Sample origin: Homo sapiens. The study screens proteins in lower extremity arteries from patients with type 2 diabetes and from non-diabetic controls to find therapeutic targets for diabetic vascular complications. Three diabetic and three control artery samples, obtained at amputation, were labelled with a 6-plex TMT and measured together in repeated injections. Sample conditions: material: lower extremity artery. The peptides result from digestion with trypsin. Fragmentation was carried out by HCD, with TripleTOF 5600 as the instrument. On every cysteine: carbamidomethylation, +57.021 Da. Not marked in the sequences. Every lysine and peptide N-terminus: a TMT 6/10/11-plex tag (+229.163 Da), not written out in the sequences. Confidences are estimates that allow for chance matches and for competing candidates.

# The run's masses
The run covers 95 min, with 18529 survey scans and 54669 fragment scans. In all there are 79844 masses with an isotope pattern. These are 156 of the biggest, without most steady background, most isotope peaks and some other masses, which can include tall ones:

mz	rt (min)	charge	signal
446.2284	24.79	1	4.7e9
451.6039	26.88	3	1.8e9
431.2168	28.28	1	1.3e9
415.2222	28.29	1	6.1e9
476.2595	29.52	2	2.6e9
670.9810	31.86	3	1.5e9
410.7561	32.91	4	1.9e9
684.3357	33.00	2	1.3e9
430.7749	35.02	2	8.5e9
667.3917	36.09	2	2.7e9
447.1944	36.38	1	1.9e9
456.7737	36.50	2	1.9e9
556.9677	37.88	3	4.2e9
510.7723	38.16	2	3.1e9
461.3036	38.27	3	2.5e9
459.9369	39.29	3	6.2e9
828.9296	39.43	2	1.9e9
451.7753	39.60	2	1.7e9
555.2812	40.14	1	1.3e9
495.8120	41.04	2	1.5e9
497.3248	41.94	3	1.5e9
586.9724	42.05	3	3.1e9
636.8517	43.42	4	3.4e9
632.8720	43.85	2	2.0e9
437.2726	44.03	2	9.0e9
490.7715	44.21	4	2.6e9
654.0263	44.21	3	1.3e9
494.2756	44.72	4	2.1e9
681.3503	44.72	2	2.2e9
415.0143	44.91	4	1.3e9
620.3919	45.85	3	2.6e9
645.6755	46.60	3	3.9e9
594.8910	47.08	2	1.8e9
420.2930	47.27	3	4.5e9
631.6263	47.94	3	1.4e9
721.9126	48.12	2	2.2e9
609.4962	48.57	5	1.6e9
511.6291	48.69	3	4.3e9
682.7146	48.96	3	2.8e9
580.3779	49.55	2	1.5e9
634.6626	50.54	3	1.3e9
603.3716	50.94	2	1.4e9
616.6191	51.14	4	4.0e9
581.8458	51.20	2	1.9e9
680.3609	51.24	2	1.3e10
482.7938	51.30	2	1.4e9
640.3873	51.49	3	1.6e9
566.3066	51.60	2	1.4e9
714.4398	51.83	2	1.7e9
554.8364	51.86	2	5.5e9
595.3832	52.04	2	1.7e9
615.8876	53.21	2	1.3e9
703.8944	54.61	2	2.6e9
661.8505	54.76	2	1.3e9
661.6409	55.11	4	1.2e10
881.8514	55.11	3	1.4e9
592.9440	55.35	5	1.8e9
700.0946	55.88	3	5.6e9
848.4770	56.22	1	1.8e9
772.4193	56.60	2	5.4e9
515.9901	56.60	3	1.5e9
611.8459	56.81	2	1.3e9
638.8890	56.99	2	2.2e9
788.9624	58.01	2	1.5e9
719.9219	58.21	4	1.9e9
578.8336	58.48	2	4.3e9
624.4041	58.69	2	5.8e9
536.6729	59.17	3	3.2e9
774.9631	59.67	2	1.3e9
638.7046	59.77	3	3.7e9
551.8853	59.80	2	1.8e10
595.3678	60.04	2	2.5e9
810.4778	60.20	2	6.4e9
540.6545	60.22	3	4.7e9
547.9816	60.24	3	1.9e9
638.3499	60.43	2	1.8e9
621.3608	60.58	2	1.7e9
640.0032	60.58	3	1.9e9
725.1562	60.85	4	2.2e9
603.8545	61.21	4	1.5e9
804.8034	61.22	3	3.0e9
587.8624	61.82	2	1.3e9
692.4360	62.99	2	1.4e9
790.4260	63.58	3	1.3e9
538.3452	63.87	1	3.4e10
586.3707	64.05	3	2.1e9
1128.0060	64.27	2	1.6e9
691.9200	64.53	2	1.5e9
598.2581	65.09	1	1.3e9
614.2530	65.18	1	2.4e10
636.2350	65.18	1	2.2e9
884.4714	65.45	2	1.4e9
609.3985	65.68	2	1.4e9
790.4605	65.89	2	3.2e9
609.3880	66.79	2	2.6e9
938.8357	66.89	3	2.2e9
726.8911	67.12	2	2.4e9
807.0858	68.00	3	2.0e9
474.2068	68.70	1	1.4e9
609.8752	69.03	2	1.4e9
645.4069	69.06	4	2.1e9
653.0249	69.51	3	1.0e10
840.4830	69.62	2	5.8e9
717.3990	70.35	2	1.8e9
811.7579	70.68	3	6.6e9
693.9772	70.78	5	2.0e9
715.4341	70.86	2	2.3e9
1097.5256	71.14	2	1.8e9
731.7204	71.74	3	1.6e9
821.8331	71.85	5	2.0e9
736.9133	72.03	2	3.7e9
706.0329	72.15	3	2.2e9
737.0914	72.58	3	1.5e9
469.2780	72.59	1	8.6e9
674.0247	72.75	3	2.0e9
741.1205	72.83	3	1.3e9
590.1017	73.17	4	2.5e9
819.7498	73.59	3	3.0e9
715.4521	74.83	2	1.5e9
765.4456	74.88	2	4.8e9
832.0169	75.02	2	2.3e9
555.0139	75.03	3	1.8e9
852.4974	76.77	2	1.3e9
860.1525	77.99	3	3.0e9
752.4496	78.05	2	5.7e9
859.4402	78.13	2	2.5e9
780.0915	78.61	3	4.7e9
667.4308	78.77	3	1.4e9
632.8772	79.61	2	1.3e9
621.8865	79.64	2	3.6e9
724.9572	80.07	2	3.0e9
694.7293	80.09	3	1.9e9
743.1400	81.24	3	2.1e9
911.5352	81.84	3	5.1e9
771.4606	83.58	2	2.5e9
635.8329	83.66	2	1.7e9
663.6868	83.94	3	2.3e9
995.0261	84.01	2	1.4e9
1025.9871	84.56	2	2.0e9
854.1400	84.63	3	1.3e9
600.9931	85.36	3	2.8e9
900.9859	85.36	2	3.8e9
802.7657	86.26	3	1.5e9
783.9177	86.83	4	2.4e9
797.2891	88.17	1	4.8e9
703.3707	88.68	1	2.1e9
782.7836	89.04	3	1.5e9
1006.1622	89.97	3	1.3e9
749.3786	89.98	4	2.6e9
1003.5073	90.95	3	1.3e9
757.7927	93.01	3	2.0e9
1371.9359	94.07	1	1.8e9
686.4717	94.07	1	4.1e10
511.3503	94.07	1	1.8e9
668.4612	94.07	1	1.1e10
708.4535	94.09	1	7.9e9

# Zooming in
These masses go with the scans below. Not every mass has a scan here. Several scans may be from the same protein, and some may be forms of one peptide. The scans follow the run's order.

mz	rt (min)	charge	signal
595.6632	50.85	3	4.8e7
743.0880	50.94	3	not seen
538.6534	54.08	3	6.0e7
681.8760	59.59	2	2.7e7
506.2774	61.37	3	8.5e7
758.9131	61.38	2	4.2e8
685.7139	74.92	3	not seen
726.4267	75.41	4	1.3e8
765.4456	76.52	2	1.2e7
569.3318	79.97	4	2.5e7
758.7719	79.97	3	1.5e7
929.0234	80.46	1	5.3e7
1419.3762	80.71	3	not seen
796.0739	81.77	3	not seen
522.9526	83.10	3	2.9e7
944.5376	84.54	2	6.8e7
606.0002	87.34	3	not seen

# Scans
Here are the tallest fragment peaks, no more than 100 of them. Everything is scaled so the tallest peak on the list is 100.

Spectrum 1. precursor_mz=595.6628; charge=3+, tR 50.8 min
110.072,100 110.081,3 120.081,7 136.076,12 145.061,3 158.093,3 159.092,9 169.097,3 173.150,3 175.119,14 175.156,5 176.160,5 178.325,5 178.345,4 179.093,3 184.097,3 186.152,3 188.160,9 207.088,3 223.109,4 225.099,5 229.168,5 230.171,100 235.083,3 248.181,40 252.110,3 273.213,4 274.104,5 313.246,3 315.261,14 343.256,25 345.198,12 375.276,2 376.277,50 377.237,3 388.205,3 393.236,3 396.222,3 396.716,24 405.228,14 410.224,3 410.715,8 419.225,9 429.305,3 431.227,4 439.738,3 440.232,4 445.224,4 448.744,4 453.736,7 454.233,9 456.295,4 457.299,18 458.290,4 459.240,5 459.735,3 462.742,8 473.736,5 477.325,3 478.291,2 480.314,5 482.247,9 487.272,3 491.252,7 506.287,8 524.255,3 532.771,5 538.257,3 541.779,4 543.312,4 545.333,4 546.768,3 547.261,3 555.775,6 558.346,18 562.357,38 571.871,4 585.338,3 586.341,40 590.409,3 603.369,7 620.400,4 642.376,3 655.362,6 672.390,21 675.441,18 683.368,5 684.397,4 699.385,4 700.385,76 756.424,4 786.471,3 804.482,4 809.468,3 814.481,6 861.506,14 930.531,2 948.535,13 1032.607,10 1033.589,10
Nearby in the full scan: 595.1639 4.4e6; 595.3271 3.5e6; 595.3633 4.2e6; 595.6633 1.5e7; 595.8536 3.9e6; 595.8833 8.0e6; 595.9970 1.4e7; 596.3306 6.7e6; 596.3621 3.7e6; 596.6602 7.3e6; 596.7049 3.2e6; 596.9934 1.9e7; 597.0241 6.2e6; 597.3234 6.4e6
Peak assignments:
m/z 376.277: y(1)+ +K
m/z 562.357: y(2)+ +W
m/z 675.441: y(3)+ +L
m/z 804.482: y(4)+ +E
m/z 861.506: y(5)+ +G
m/z 948.535: y(6)+ +S
m/z 343.256: b(1)+ +L
m/z 457.299: b(2)+ +N
m/z 586.341: b(3)+ +E
m/z 700.385: b(4)+ +N
m/z 419.225: b(5)++ +H
m/z 462.742: b(6)++ +S
m/z 491.252: b(7)++ +G
m/z 555.775: b(8)++ +E
m/z 545.333: y(2)-NH3+
m/z 786.471: y(4)-H2O+
m/z 930.531: y(6)-H2O+
m/z 410.224: b(5)-H2O++
m/z 410.715: b(5)-NH3++
m/z 453.736: b(6)-H2O++
m/z 454.233: b(6)-NH3++
m/z 482.247: b(7)-H2O++
m/z 546.768: b(8)-H2O++
m/z 547.261: b(8)-NH3++
m/z 315.261: a(1)+
m/z 429.305: a(2)+
m/z 558.346: a(3)+
m/z 672.390: a(4)+
m/z 145.061: int(SG)
m/z 207.088: int(HS-H2O)
m/z 225.099: int(HS)
m/z 252.110: int(NH)
m/z 274.104: int(SGE)
m/z 110.072: immonium H
m/z 159.092: immonium W
m/z 230.171: intact tag
Putative IDs:
1) LNENHSGELWK - 99%
Source protein: Scaffold protein ILK (ILK, Q13418)

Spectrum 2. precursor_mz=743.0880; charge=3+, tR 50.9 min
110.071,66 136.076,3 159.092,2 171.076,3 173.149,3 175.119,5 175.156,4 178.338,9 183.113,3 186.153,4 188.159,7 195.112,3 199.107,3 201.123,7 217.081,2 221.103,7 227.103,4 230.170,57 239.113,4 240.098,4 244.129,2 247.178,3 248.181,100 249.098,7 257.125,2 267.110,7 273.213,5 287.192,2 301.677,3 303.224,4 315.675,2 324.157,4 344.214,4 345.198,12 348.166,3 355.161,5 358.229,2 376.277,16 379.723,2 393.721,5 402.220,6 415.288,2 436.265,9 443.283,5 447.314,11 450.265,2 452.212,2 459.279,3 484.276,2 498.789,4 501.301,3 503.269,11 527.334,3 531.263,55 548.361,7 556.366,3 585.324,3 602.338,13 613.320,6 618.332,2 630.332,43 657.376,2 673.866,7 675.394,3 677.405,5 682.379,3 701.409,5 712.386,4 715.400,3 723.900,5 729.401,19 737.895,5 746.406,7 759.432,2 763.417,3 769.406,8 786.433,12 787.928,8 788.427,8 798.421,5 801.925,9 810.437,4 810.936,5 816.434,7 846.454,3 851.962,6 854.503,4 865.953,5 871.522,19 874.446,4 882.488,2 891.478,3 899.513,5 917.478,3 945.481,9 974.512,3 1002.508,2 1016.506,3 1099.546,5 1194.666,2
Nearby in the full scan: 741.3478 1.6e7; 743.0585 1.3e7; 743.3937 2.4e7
Peak assignments:
m/z 376.277: y(1)+ +K
m/z 447.314: y(2)+ +A
m/z 548.361: y(3)+ +T
m/z 677.405: y(4)+ +E
m/z 345.198: b(1)+ +D
m/z 501.301: b(2)+ +R
m/z 315.675: b(3)++ +E
m/z 786.433: b(5)+ +VG
m/z 393.721: b(5)++
m/z 899.513: b(6)+ +I
m/z 450.265: b(6)++
m/z 498.789: b(7)++ +P
m/z 484.276: b(2)-NH3+
m/z 613.320: b(3)-NH3+
m/z 712.386: b(4)-NH3+
m/z 769.406: b(5)-NH3+
m/z 882.488: b(6)-NH3+
m/z 917.478: b(15)-H2O++
m/z 871.522: a(6)+
m/z 324.157: int(PPE)
m/z 355.161: int(PEQ)
m/z 452.212: int(PPEQ)
m/z 230.170: intact tag
Putative IDs:
1) DREVGIPPEQSLETAK - 99%
Source protein: Actin-related protein 3 (ACTR3, P61158)

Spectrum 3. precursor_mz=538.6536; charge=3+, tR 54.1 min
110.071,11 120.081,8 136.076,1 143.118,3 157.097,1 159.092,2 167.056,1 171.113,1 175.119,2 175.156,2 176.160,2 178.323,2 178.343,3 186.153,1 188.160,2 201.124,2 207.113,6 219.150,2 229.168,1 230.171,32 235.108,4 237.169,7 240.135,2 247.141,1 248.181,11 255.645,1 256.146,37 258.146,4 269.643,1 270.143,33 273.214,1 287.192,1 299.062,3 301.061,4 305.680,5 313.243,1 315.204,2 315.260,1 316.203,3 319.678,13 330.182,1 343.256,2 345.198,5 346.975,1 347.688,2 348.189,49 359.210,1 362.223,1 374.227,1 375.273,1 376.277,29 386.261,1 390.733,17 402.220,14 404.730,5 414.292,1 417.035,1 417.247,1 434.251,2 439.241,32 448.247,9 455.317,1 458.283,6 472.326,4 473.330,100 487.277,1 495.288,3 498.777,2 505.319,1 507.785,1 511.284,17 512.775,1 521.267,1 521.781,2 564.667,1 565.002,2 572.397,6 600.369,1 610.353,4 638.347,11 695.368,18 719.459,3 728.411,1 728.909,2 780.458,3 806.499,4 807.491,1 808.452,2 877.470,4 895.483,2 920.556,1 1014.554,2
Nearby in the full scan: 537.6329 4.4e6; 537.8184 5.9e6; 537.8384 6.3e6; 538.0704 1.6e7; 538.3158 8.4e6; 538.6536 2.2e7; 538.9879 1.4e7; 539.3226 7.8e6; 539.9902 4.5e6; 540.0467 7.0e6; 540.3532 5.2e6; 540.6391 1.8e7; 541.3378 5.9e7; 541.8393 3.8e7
Peak assignments: -
Putative IDs: no peptide assigned

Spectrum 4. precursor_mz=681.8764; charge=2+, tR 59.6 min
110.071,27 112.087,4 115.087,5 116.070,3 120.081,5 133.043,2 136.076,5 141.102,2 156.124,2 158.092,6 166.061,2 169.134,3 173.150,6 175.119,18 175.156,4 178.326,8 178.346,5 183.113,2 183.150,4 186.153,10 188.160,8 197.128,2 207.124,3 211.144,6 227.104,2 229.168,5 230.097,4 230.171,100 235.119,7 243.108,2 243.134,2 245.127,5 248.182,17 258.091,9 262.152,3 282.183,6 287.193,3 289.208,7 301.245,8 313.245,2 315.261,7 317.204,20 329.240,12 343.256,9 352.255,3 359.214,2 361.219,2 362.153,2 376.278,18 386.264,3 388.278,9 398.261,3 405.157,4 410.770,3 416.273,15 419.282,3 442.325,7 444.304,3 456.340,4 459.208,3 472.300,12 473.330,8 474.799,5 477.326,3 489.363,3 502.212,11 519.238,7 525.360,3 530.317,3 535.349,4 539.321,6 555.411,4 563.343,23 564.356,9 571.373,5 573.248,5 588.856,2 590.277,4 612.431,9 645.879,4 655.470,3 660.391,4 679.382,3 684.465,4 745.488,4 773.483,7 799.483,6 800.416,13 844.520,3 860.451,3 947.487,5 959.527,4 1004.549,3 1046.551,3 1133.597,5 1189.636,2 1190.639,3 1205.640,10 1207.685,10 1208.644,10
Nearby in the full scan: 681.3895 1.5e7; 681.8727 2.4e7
Peak assignments:
m/z 175.119: y(1)+ +R
m/z 262.152: y(2)+ +S
m/z 519.238: y(4)+ +PC
m/z 590.277: y(5)+ +A
m/z 800.416: y(7)+ +PL
m/z 947.487: y(8)+ +F
m/z 1046.551: y(9)+ +V
m/z 317.204: b(1)+ +S
m/z 416.273: b(2)+ +V
m/z 563.343: b(3)+ +F
m/z 660.391: b(4)+ +P
m/z 773.483: b(5)+ +L
m/z 844.520: b(6)+ +A
m/z 158.092: y(1)-NH3+
m/z 245.127: y(2)-NH3+
m/z 405.157: y(3)-NH3+
m/z 502.212: y(4)-NH3+
m/z 573.248: y(5)-NH3+
m/z 398.261: b(2)-H2O+
m/z 289.208: a(1)+
m/z 388.278: a(2)+
m/z 535.349: a(3)+
m/z 745.488: a(5)+
m/z 282.183: int(PLA)
m/z 112.087: immonium R-NH3
m/z 120.081: immonium F
m/z 133.043: immonium C(cam)
m/z 230.171: intact tag
Putative IDs:
1) SVFPLAPCSR - 99%
Source protein: Immunoglobulin heavy constant gamma 2 (IGHG2, P01859) (or a close relative)

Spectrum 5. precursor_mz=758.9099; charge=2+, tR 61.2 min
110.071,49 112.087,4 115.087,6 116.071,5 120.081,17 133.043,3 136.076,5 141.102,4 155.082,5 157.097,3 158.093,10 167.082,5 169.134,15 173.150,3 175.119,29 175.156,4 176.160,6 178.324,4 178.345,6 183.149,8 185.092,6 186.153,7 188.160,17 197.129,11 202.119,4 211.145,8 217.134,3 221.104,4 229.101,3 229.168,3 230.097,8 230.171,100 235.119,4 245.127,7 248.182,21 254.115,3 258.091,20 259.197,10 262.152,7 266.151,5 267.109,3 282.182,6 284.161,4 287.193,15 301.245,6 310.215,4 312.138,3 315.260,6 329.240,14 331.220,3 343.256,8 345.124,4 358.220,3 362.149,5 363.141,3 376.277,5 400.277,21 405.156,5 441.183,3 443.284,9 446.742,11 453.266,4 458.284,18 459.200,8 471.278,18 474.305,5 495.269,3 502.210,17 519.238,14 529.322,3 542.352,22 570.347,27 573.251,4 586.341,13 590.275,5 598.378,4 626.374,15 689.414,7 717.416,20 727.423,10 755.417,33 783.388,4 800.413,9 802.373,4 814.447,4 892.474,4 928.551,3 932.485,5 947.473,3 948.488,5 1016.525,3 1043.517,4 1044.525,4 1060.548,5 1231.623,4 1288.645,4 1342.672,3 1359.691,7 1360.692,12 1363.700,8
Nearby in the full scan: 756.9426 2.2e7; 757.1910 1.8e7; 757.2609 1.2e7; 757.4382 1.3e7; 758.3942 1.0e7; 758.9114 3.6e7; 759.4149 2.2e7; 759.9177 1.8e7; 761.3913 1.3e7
Against scan 4, the neutral mass is about 154.07 Da heavier. Recurring here: that scan's y(1)+, y(2)+, y(4)+, y(5)+, y(7)+ and y(8)+. Shifted by that mass: scan 4's b(1)+ to 471.278 (b(3)+ here), b(2)+ to 570.347 (b(4)+ here), b(3)+ to 717.416 (b(5)+ here).
Peak assignments:
m/z 175.119: y(1)+ +R
m/z 262.152: y(2)+ +S
m/z 519.238: y(4)+ +PC
m/z 590.275: y(5)+ +A
m/z 800.413: y(7)+ +PL
m/z 947.473: y(8)+ +F
m/z 287.193: b(1)+ +G
m/z 471.278: b(3)+ +PS
m/z 570.347: b(4)+ +V
m/z 717.416: b(5)+ +F
m/z 158.093: y(1)-NH3+
m/z 245.127: y(2)-NH3+
m/z 405.156: y(3)-NH3+
m/z 502.210: y(4)-NH3+
m/z 573.251: y(5)-NH3+
m/z 783.388: y(7)-NH3+
m/z 453.266: b(3)-H2O+
m/z 259.197: a(1)+
m/z 443.284: a(3)+
m/z 542.352: a(4)+
m/z 266.151: int(PSV-H2O)
m/z 282.182: int(PLA)
m/z 284.161: int(PSV)
m/z 345.124: int(PCS)
m/z 112.087: immonium R-NH3
m/z 120.081: immonium F
m/z 133.043: immonium C(cam)
m/z 230.171: intact tag
Putative IDs:
1) GPSVFPLAPCSR - 99%
Source protein: Immunoglobulin heavy constant gamma 2 (IGHG2, P01859) (or a close relative)

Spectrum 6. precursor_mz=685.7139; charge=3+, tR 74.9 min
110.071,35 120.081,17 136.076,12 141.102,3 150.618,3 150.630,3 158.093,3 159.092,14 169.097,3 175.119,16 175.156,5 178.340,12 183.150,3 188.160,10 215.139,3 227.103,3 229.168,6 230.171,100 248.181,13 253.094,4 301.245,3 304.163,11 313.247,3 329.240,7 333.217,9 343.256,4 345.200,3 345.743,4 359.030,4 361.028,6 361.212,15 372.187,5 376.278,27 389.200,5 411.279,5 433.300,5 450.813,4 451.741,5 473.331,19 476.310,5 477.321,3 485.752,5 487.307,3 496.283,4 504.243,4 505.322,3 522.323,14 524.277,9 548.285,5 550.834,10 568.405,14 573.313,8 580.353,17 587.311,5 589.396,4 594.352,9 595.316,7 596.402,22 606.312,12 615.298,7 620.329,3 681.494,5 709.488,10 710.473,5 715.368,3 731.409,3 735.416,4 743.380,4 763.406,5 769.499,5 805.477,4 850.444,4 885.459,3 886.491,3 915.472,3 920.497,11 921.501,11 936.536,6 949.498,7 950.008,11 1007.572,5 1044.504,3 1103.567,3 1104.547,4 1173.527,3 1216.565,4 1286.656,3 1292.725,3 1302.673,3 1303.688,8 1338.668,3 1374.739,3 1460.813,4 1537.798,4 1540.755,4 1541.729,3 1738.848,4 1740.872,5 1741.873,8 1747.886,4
Peak assignments:
m/z 376.278: y(1)+ +K
m/z 936.536: y(6)+
m/z 1007.572: y(7)+ +A
m/z 1292.725: y(9)+ +WV
m/z 1460.813: y(11)+ +PA
m/z 361.212: b(1)+ +M
m/z 524.277: b(2)+ +Y
m/z 595.316: b(3)+ +A
m/z 763.406: b(5)+ +PA
m/z 487.307: y(2)-NH3+
m/z 333.217: a(1)+
m/z 496.283: a(2)+
m/z 136.076: immonium Y
m/z 159.092: immonium W
m/z 230.171: intact tag
Putative IDs:
1) MYAPAWVAPEALQK plus a sodium ion in place of a proton (+21.982 Da), site not determined - 40%
Source protein: Scaffold protein ILK (ILK, Q13418), if the peptide is right

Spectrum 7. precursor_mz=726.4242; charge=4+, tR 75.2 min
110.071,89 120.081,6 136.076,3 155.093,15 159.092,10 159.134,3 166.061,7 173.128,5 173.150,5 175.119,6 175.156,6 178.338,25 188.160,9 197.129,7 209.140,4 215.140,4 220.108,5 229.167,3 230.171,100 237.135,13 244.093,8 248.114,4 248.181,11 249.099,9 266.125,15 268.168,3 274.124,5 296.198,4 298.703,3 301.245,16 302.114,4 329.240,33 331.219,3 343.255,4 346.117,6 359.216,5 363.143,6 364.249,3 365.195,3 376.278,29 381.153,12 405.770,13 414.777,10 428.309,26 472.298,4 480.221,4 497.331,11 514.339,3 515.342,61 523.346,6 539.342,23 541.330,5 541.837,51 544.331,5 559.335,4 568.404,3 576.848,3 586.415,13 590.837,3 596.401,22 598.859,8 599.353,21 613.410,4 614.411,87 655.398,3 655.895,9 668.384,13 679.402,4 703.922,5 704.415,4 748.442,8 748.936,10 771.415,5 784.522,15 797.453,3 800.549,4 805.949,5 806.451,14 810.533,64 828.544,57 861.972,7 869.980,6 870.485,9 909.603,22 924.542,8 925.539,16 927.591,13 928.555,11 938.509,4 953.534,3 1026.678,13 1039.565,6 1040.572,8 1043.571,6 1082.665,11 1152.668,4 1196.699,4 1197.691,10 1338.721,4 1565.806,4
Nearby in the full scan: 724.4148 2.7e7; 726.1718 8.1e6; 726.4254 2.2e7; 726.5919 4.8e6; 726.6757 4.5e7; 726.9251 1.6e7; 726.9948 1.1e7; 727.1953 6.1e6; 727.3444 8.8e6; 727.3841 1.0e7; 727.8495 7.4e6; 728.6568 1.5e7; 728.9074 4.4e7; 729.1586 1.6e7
Peak assignments:
m/z 376.278: y(1)+ +K
m/z 539.342: y(2)+ +Y
m/z 668.384: y(3)+ +E
m/z 1082.665: y(5)+ +GK
m/z 541.837: y(5)++
m/z 1197.691: y(6)+ +N[+0.9840]
m/z 599.353: y(6)++
m/z 655.895: y(7)++ +L
m/z 748.936: y(8)++ +W
m/z 806.451: y(9)++ +D
m/z 870.485: y(10)++ +Q
m/z 329.240: b(1)+ +V
m/z 428.309: b(2)+ +V
m/z 515.342: b(3)+ +S
m/z 614.411: b(4)+ +V
m/z 828.544: b(6)+ +LT
m/z 1026.678: b(8)+ +VV
m/z 703.922: b(11)++ +HQD
m/z 590.837: y(6)-NH3++
m/z 797.453: y(9)-H2O++
m/z 861.972: y(10)-NH3++
m/z 497.331: b(3)-H2O+
m/z 596.401: b(4)-H2O+
m/z 810.533: b(6)-H2O+
m/z 909.603: b(7)-H2O+
m/z 301.245: a(1)+
m/z 586.415: a(4)+
m/z 800.549: a(6)+
m/z 197.129: int(LT-H2O)
m/z 209.140: int(VH-CO)
m/z 215.140: int(LT)
m/z 237.135: int(VH)
m/z 244.093: int(QD)
m/z 266.125: int(HQ)
m/z 302.114: int(DW)
m/z 365.195: int(VHQ)
m/z 381.153: int(HQD)
m/z 480.221: int(VHQD)
m/z 544.331: int(GKE)
m/z 110.071: immonium H
m/z 136.076: immonium Y
m/z 159.092: immonium W
m/z 230.171: intact tag
Putative IDs:
1) VVSVLTVVHQDWLN[+0.9840]GKEYK - 98%
Source protein: Immunoglobulin heavy constant gamma 2 (IGHG2, P01859)

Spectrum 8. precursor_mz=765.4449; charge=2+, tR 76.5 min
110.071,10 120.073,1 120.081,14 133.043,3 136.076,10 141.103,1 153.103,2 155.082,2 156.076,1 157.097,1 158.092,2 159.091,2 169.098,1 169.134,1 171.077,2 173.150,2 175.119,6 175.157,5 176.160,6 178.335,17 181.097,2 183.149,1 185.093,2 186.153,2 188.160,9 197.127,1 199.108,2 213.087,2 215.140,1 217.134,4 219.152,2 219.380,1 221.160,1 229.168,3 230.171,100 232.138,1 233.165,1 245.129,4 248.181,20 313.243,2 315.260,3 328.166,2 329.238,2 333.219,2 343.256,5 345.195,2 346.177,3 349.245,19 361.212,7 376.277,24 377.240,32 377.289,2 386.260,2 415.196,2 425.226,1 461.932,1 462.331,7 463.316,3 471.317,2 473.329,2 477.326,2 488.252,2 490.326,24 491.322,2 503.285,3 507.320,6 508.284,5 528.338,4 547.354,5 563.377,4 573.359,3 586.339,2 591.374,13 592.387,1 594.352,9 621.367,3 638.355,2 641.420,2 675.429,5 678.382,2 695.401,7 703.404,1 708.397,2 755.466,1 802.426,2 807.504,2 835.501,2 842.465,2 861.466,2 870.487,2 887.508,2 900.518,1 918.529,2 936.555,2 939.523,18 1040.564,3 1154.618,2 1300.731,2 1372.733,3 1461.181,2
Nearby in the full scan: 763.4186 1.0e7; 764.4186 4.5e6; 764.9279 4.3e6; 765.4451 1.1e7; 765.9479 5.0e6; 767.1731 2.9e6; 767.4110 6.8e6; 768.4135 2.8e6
Peak assignments:
m/z 376.277: y(1)+ +K
m/z 507.320: y(2)+ +M
m/z 594.352: y(3)+ +S
m/z 695.401: y(4)+ +T
m/z 842.465: y(5)+ +F
m/z 939.523: y(6)+ +P
m/z 1040.564: y(7)+ +T
m/z 377.240: b(1)+ +F
m/z 490.326: b(2)+ +L
m/z 591.374: b(3)+ +T
m/z 835.501: b(5)+ +PF
m/z 1154.618: b(8)+ +TSM
m/z 573.359: b(3)-H2O+
m/z 918.529: b(6)-H2O+
m/z 349.245: a(1)+
m/z 462.331: a(2)+
m/z 563.377: a(3)+
m/z 807.504: a(5)+
m/z 328.166: int(TPF-H2O)
m/z 346.177: int(TPF)
m/z 120.081: immonium F
m/z 230.171: intact tag
Putative IDs:
1) FLTPFTSMK - 99%
Source protein: Inter-alpha-trypsin inhibitor heavy chain H5 (ITIH5, Q86UX2)

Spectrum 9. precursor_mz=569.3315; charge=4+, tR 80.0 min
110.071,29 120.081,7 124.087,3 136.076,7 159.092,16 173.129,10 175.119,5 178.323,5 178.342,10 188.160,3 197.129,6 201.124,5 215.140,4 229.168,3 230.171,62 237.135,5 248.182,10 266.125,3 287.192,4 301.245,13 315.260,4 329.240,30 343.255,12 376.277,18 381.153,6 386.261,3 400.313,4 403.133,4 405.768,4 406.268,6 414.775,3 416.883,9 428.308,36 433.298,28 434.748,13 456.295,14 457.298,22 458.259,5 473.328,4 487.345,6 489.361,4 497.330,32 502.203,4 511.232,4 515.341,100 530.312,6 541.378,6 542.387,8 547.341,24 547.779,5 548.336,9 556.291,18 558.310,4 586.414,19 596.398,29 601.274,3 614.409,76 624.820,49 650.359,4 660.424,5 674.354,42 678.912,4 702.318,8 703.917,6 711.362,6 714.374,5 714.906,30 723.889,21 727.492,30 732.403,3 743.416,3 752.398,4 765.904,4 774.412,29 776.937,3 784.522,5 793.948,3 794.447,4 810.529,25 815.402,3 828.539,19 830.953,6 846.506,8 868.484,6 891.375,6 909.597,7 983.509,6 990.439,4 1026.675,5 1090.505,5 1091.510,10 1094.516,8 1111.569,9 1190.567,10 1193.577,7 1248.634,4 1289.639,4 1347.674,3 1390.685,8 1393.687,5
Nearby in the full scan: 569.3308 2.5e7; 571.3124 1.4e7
Compared with scan 7, this peptide measures about 628.37 Da lighter. The peaks in common include that scan's b(1)+, b(2)+, b(3)+, b(4)+, b(6)+, b(8)+ and y(1)+. Moved by the same mass, divided by the ion's charge: that scan's y(10)++ to 556.291 (y(7)++ here).
Peak assignments:
m/z 376.277: y(1)+ +K
m/z 433.298: y(2)+ +G
m/z 547.341: y(3)+ +N
m/z 660.424: y(4)+ +L
m/z 846.506: y(5)+ +W
m/z 983.509: y(6)+ +D[+21.9819]
m/z 1111.569: y(7)+ +Q
m/z 556.291: y(7)++
m/z 1248.634: y(8)+ +H
m/z 624.820: y(8)++
m/z 416.883: y(8)+++
m/z 674.354: y(9)++ +V
m/z 723.889: y(10)++ +V
m/z 774.412: y(11)++ +T
m/z 830.953: y(12)++ +L
m/z 329.240: b(1)+ +V
m/z 428.308: b(2)+ +V
m/z 515.341: b(3)+ +S
m/z 614.409: b(4)+ +V
m/z 727.492: b(5)+ +L
m/z 828.539: b(6)+ +T
m/z 1026.675: b(8)+ +VV
m/z 714.906: b(11)++ +HQD[+21.9819]
m/z 530.312: y(3)-NH3+
m/z 547.779: y(7)-NH3++
m/z 765.904: y(11)-NH3++
m/z 497.330: b(3)-H2O+
m/z 596.398: b(4)-H2O+
m/z 810.529: b(6)-H2O+
m/z 909.597: b(7)-H2O+
m/z 301.245: a(1)+
m/z 400.313: a(2)+
m/z 487.345: a(3)+
m/z 586.414: a(4)+
m/z 173.129: int(TV-CO)
m/z 197.129: int(LT-H2O)
m/z 201.124: int(TV)
m/z 215.140: int(LT)
m/z 237.135: int(VH)
m/z 266.125: int(HQ)
m/z 403.133: int(HQD[+21.9819])
m/z 502.203: int(VHQD[+21.9819])
m/z 110.071: immonium H
m/z 159.092: immonium W
m/z 230.171: intact tag
Putative IDs:
1) VVSVLTVVHQDWLNGK plus a sodium ion in place of a proton (+21.982 Da), site not determined - 90%
Source protein: Immunoglobulin heavy constant gamma 2 (IGHG2, P01859)

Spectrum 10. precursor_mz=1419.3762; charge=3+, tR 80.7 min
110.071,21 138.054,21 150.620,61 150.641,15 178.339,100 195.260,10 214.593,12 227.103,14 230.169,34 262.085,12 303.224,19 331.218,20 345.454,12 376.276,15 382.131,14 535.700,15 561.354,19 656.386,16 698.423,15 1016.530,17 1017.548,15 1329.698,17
Peak assignments:
m/z 376.276: y(1)+ +K
m/z 561.354: y(3)+ +NA
m/z 698.423: y(4)+ +H
m/z 331.218: b(1)+ +T
m/z 656.386: b(4)+ +PEV
m/z 1016.530: b(7)+ +TCV
m/z 1329.698: b(10)+ +VVD
m/z 303.224: a(1)+
m/z 110.071: immonium H
m/z 230.169: intact tag
Putative IDs:
1) TPEVTCVVVDVSHEDPEVQFNWYVDGVEVHNAK - 60%
Source protein: Immunoglobulin heavy constant gamma 2 (IGHG2, P01859), if the peptide is right

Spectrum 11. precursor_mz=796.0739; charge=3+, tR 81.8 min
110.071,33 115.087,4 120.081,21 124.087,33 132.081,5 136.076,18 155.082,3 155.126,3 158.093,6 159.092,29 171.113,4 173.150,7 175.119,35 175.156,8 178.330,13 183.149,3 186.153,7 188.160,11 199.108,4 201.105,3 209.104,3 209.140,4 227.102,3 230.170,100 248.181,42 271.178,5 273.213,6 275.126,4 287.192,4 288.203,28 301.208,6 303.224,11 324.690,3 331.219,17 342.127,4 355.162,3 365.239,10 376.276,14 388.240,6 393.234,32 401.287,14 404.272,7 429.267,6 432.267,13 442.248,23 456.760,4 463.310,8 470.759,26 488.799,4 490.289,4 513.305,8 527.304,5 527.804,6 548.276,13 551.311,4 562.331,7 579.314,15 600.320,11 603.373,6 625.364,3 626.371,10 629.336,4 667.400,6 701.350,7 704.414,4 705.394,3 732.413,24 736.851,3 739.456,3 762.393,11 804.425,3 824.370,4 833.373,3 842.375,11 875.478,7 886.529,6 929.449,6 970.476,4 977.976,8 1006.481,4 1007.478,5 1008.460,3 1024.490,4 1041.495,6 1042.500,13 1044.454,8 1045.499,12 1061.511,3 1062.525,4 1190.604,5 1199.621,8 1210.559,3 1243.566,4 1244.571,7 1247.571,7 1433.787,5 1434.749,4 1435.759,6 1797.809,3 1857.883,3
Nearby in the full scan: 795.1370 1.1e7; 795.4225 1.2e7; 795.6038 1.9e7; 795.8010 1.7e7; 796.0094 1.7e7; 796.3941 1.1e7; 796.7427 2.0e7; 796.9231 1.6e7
Peak assignments: -
Putative IDs: not identified

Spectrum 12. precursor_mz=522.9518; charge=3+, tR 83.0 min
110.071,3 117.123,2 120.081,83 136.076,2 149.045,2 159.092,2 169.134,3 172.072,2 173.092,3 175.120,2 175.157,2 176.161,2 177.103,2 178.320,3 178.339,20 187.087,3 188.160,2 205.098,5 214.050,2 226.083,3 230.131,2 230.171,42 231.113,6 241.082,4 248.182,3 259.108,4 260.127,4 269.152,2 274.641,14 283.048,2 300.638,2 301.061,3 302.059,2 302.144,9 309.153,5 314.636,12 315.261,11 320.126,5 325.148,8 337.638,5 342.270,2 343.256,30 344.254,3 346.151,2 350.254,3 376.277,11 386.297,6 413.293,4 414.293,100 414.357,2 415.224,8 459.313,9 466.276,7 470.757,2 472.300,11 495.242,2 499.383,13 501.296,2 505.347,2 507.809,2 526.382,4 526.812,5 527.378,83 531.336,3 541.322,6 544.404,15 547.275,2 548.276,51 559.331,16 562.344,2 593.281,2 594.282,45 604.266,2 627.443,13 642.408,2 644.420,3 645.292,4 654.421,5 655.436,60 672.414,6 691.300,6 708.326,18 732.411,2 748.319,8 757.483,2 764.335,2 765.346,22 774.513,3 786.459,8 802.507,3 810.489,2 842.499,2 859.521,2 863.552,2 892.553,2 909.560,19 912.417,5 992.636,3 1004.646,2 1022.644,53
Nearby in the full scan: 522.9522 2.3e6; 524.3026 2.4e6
Peak assignments: -
Putative IDs: unknown

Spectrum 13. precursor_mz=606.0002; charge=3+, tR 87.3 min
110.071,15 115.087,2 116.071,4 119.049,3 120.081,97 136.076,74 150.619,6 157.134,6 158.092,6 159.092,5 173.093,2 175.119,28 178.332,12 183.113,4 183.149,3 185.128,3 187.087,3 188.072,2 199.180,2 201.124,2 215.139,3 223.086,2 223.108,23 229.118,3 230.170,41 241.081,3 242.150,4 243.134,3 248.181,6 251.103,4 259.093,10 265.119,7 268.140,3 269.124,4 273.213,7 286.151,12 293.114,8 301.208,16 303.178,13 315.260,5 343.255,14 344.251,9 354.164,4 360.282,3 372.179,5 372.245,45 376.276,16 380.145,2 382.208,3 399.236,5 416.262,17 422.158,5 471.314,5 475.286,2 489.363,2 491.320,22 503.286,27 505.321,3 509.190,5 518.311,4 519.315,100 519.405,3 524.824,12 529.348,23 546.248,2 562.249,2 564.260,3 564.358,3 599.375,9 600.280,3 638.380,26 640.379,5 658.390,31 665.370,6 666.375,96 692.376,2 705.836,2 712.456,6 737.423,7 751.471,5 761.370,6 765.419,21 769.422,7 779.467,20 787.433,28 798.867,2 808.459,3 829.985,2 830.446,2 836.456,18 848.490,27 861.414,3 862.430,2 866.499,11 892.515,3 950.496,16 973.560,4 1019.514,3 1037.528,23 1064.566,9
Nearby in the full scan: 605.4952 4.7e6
Peak assignments:
m/z 175.119: y(1)+ +R
m/z 303.178: y(2)+ +Q
m/z 416.262: y(3)+ +L
m/z 529.348: y(4)+ +L
m/z 658.390: y(5)+ +E
m/z 787.433: y(6)+ +E
m/z 950.496: y(7)+ +Y
m/z 1037.528: y(8)+ +S
m/z 301.208: b(1)+ +A
m/z 372.245: b(2)+ +A
m/z 519.315: b(3)+ +F
m/z 779.467: b(5)+ +FL
m/z 866.499: b(6)+ +S
m/z 158.092: y(1)-NH3+
m/z 286.151: y(2)-NH3+
m/z 399.236: y(3)-NH3+
m/z 640.379: y(5)-H2O+
m/z 769.422: y(6)-H2O+
m/z 1019.514: y(8)-H2O+
m/z 848.490: b(6)-H2O+
m/z 273.213: a(1)+
m/z 344.251: a(2)+
m/z 491.320: a(3)+
m/z 751.471: a(5)+
m/z 183.113: int(LS-H2O)
m/z 201.124: int(LS)
m/z 215.139: int(EL-CO)
m/z 223.108: int(SY-CO)
m/z 241.081: int(EE-H2O)
m/z 242.150: int(LQ)
m/z 243.134: int(EL)
m/z 251.103: int(SY)
m/z 259.093: int(EE)
m/z 265.119: int(YE-CO)
m/z 293.114: int(YE)
m/z 354.164: int(EEL-H2O)
m/z 372.179: int(EEL)
m/z 380.145: int(SYE)
m/z 422.158: int(YEE)
m/z 509.190: int(SYEE)
m/z 120.081: immonium F
m/z 136.076: immonium Y
m/z 230.170: intact tag
Putative IDs:
1) AAFFLSYEELLQR - 99%
Source protein: Inter-alpha-trypsin inhibitor heavy chain H5 (ITIH5, Q86UX2)

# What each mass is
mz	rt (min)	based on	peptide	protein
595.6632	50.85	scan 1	LNENHSGELWK	ILK
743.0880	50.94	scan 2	DREVGIPPEQSLETAK	ACTR3
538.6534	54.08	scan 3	unknown	-
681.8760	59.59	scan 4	SVFPLAPCSR	IGHG2 (or a close relative)
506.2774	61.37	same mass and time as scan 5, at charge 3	GPSVFPLAPCSR	IGHG2 (or a close relative)
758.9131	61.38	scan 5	GPSVFPLAPCSR	IGHG2 (or a close relative)
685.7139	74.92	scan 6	MYAPAWVAPEALQK with a sodium ion in place of a proton (+21.982 Da); the site is not settled (only a guess)	ILK, if the peptide is right
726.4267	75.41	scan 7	VVSVLTVVHQDWLN[+0.9840]GKEYK	IGHG2
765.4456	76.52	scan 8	FLTPFTSMK	ITIH5
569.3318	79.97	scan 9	VVSVLTVVHQDWLNGK with a sodium ion in place of a proton (+21.982 Da) (unlocalised)	IGHG2
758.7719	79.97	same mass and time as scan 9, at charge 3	VVSVLTVVHQDWLNGK plus a sodium ion in place of a proton (+21.982 Da), site not determined	IGHG2
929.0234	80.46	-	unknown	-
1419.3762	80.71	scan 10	TPEVTCVVVDVSHEDPEVQFNWYVDGVEVHNAK (uncertain)	IGHG2, if the peptide is right
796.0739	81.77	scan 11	unknown	-
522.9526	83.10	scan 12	unknown	-
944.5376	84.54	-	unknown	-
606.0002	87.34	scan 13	AAFFLSYEELLQR	ITIH5

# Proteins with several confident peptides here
- Scans 4, 5, 7 and 9: 4 peptides of Immunoglobulin heavy constant gamma 2 (IGHG2, P01859). These scans cover residues 5-16 and 181-199 of its 395 residues. 2 of the peptides could also come from a close relative. Scan 10 may belong here too.
- Scans 8 and 13: 2 peptides of Inter-alpha-trypsin inhibitor heavy chain H5 (ITIH5, Q86UX2). These scans cover residues 153-165 and 614-622 of its 942 residues.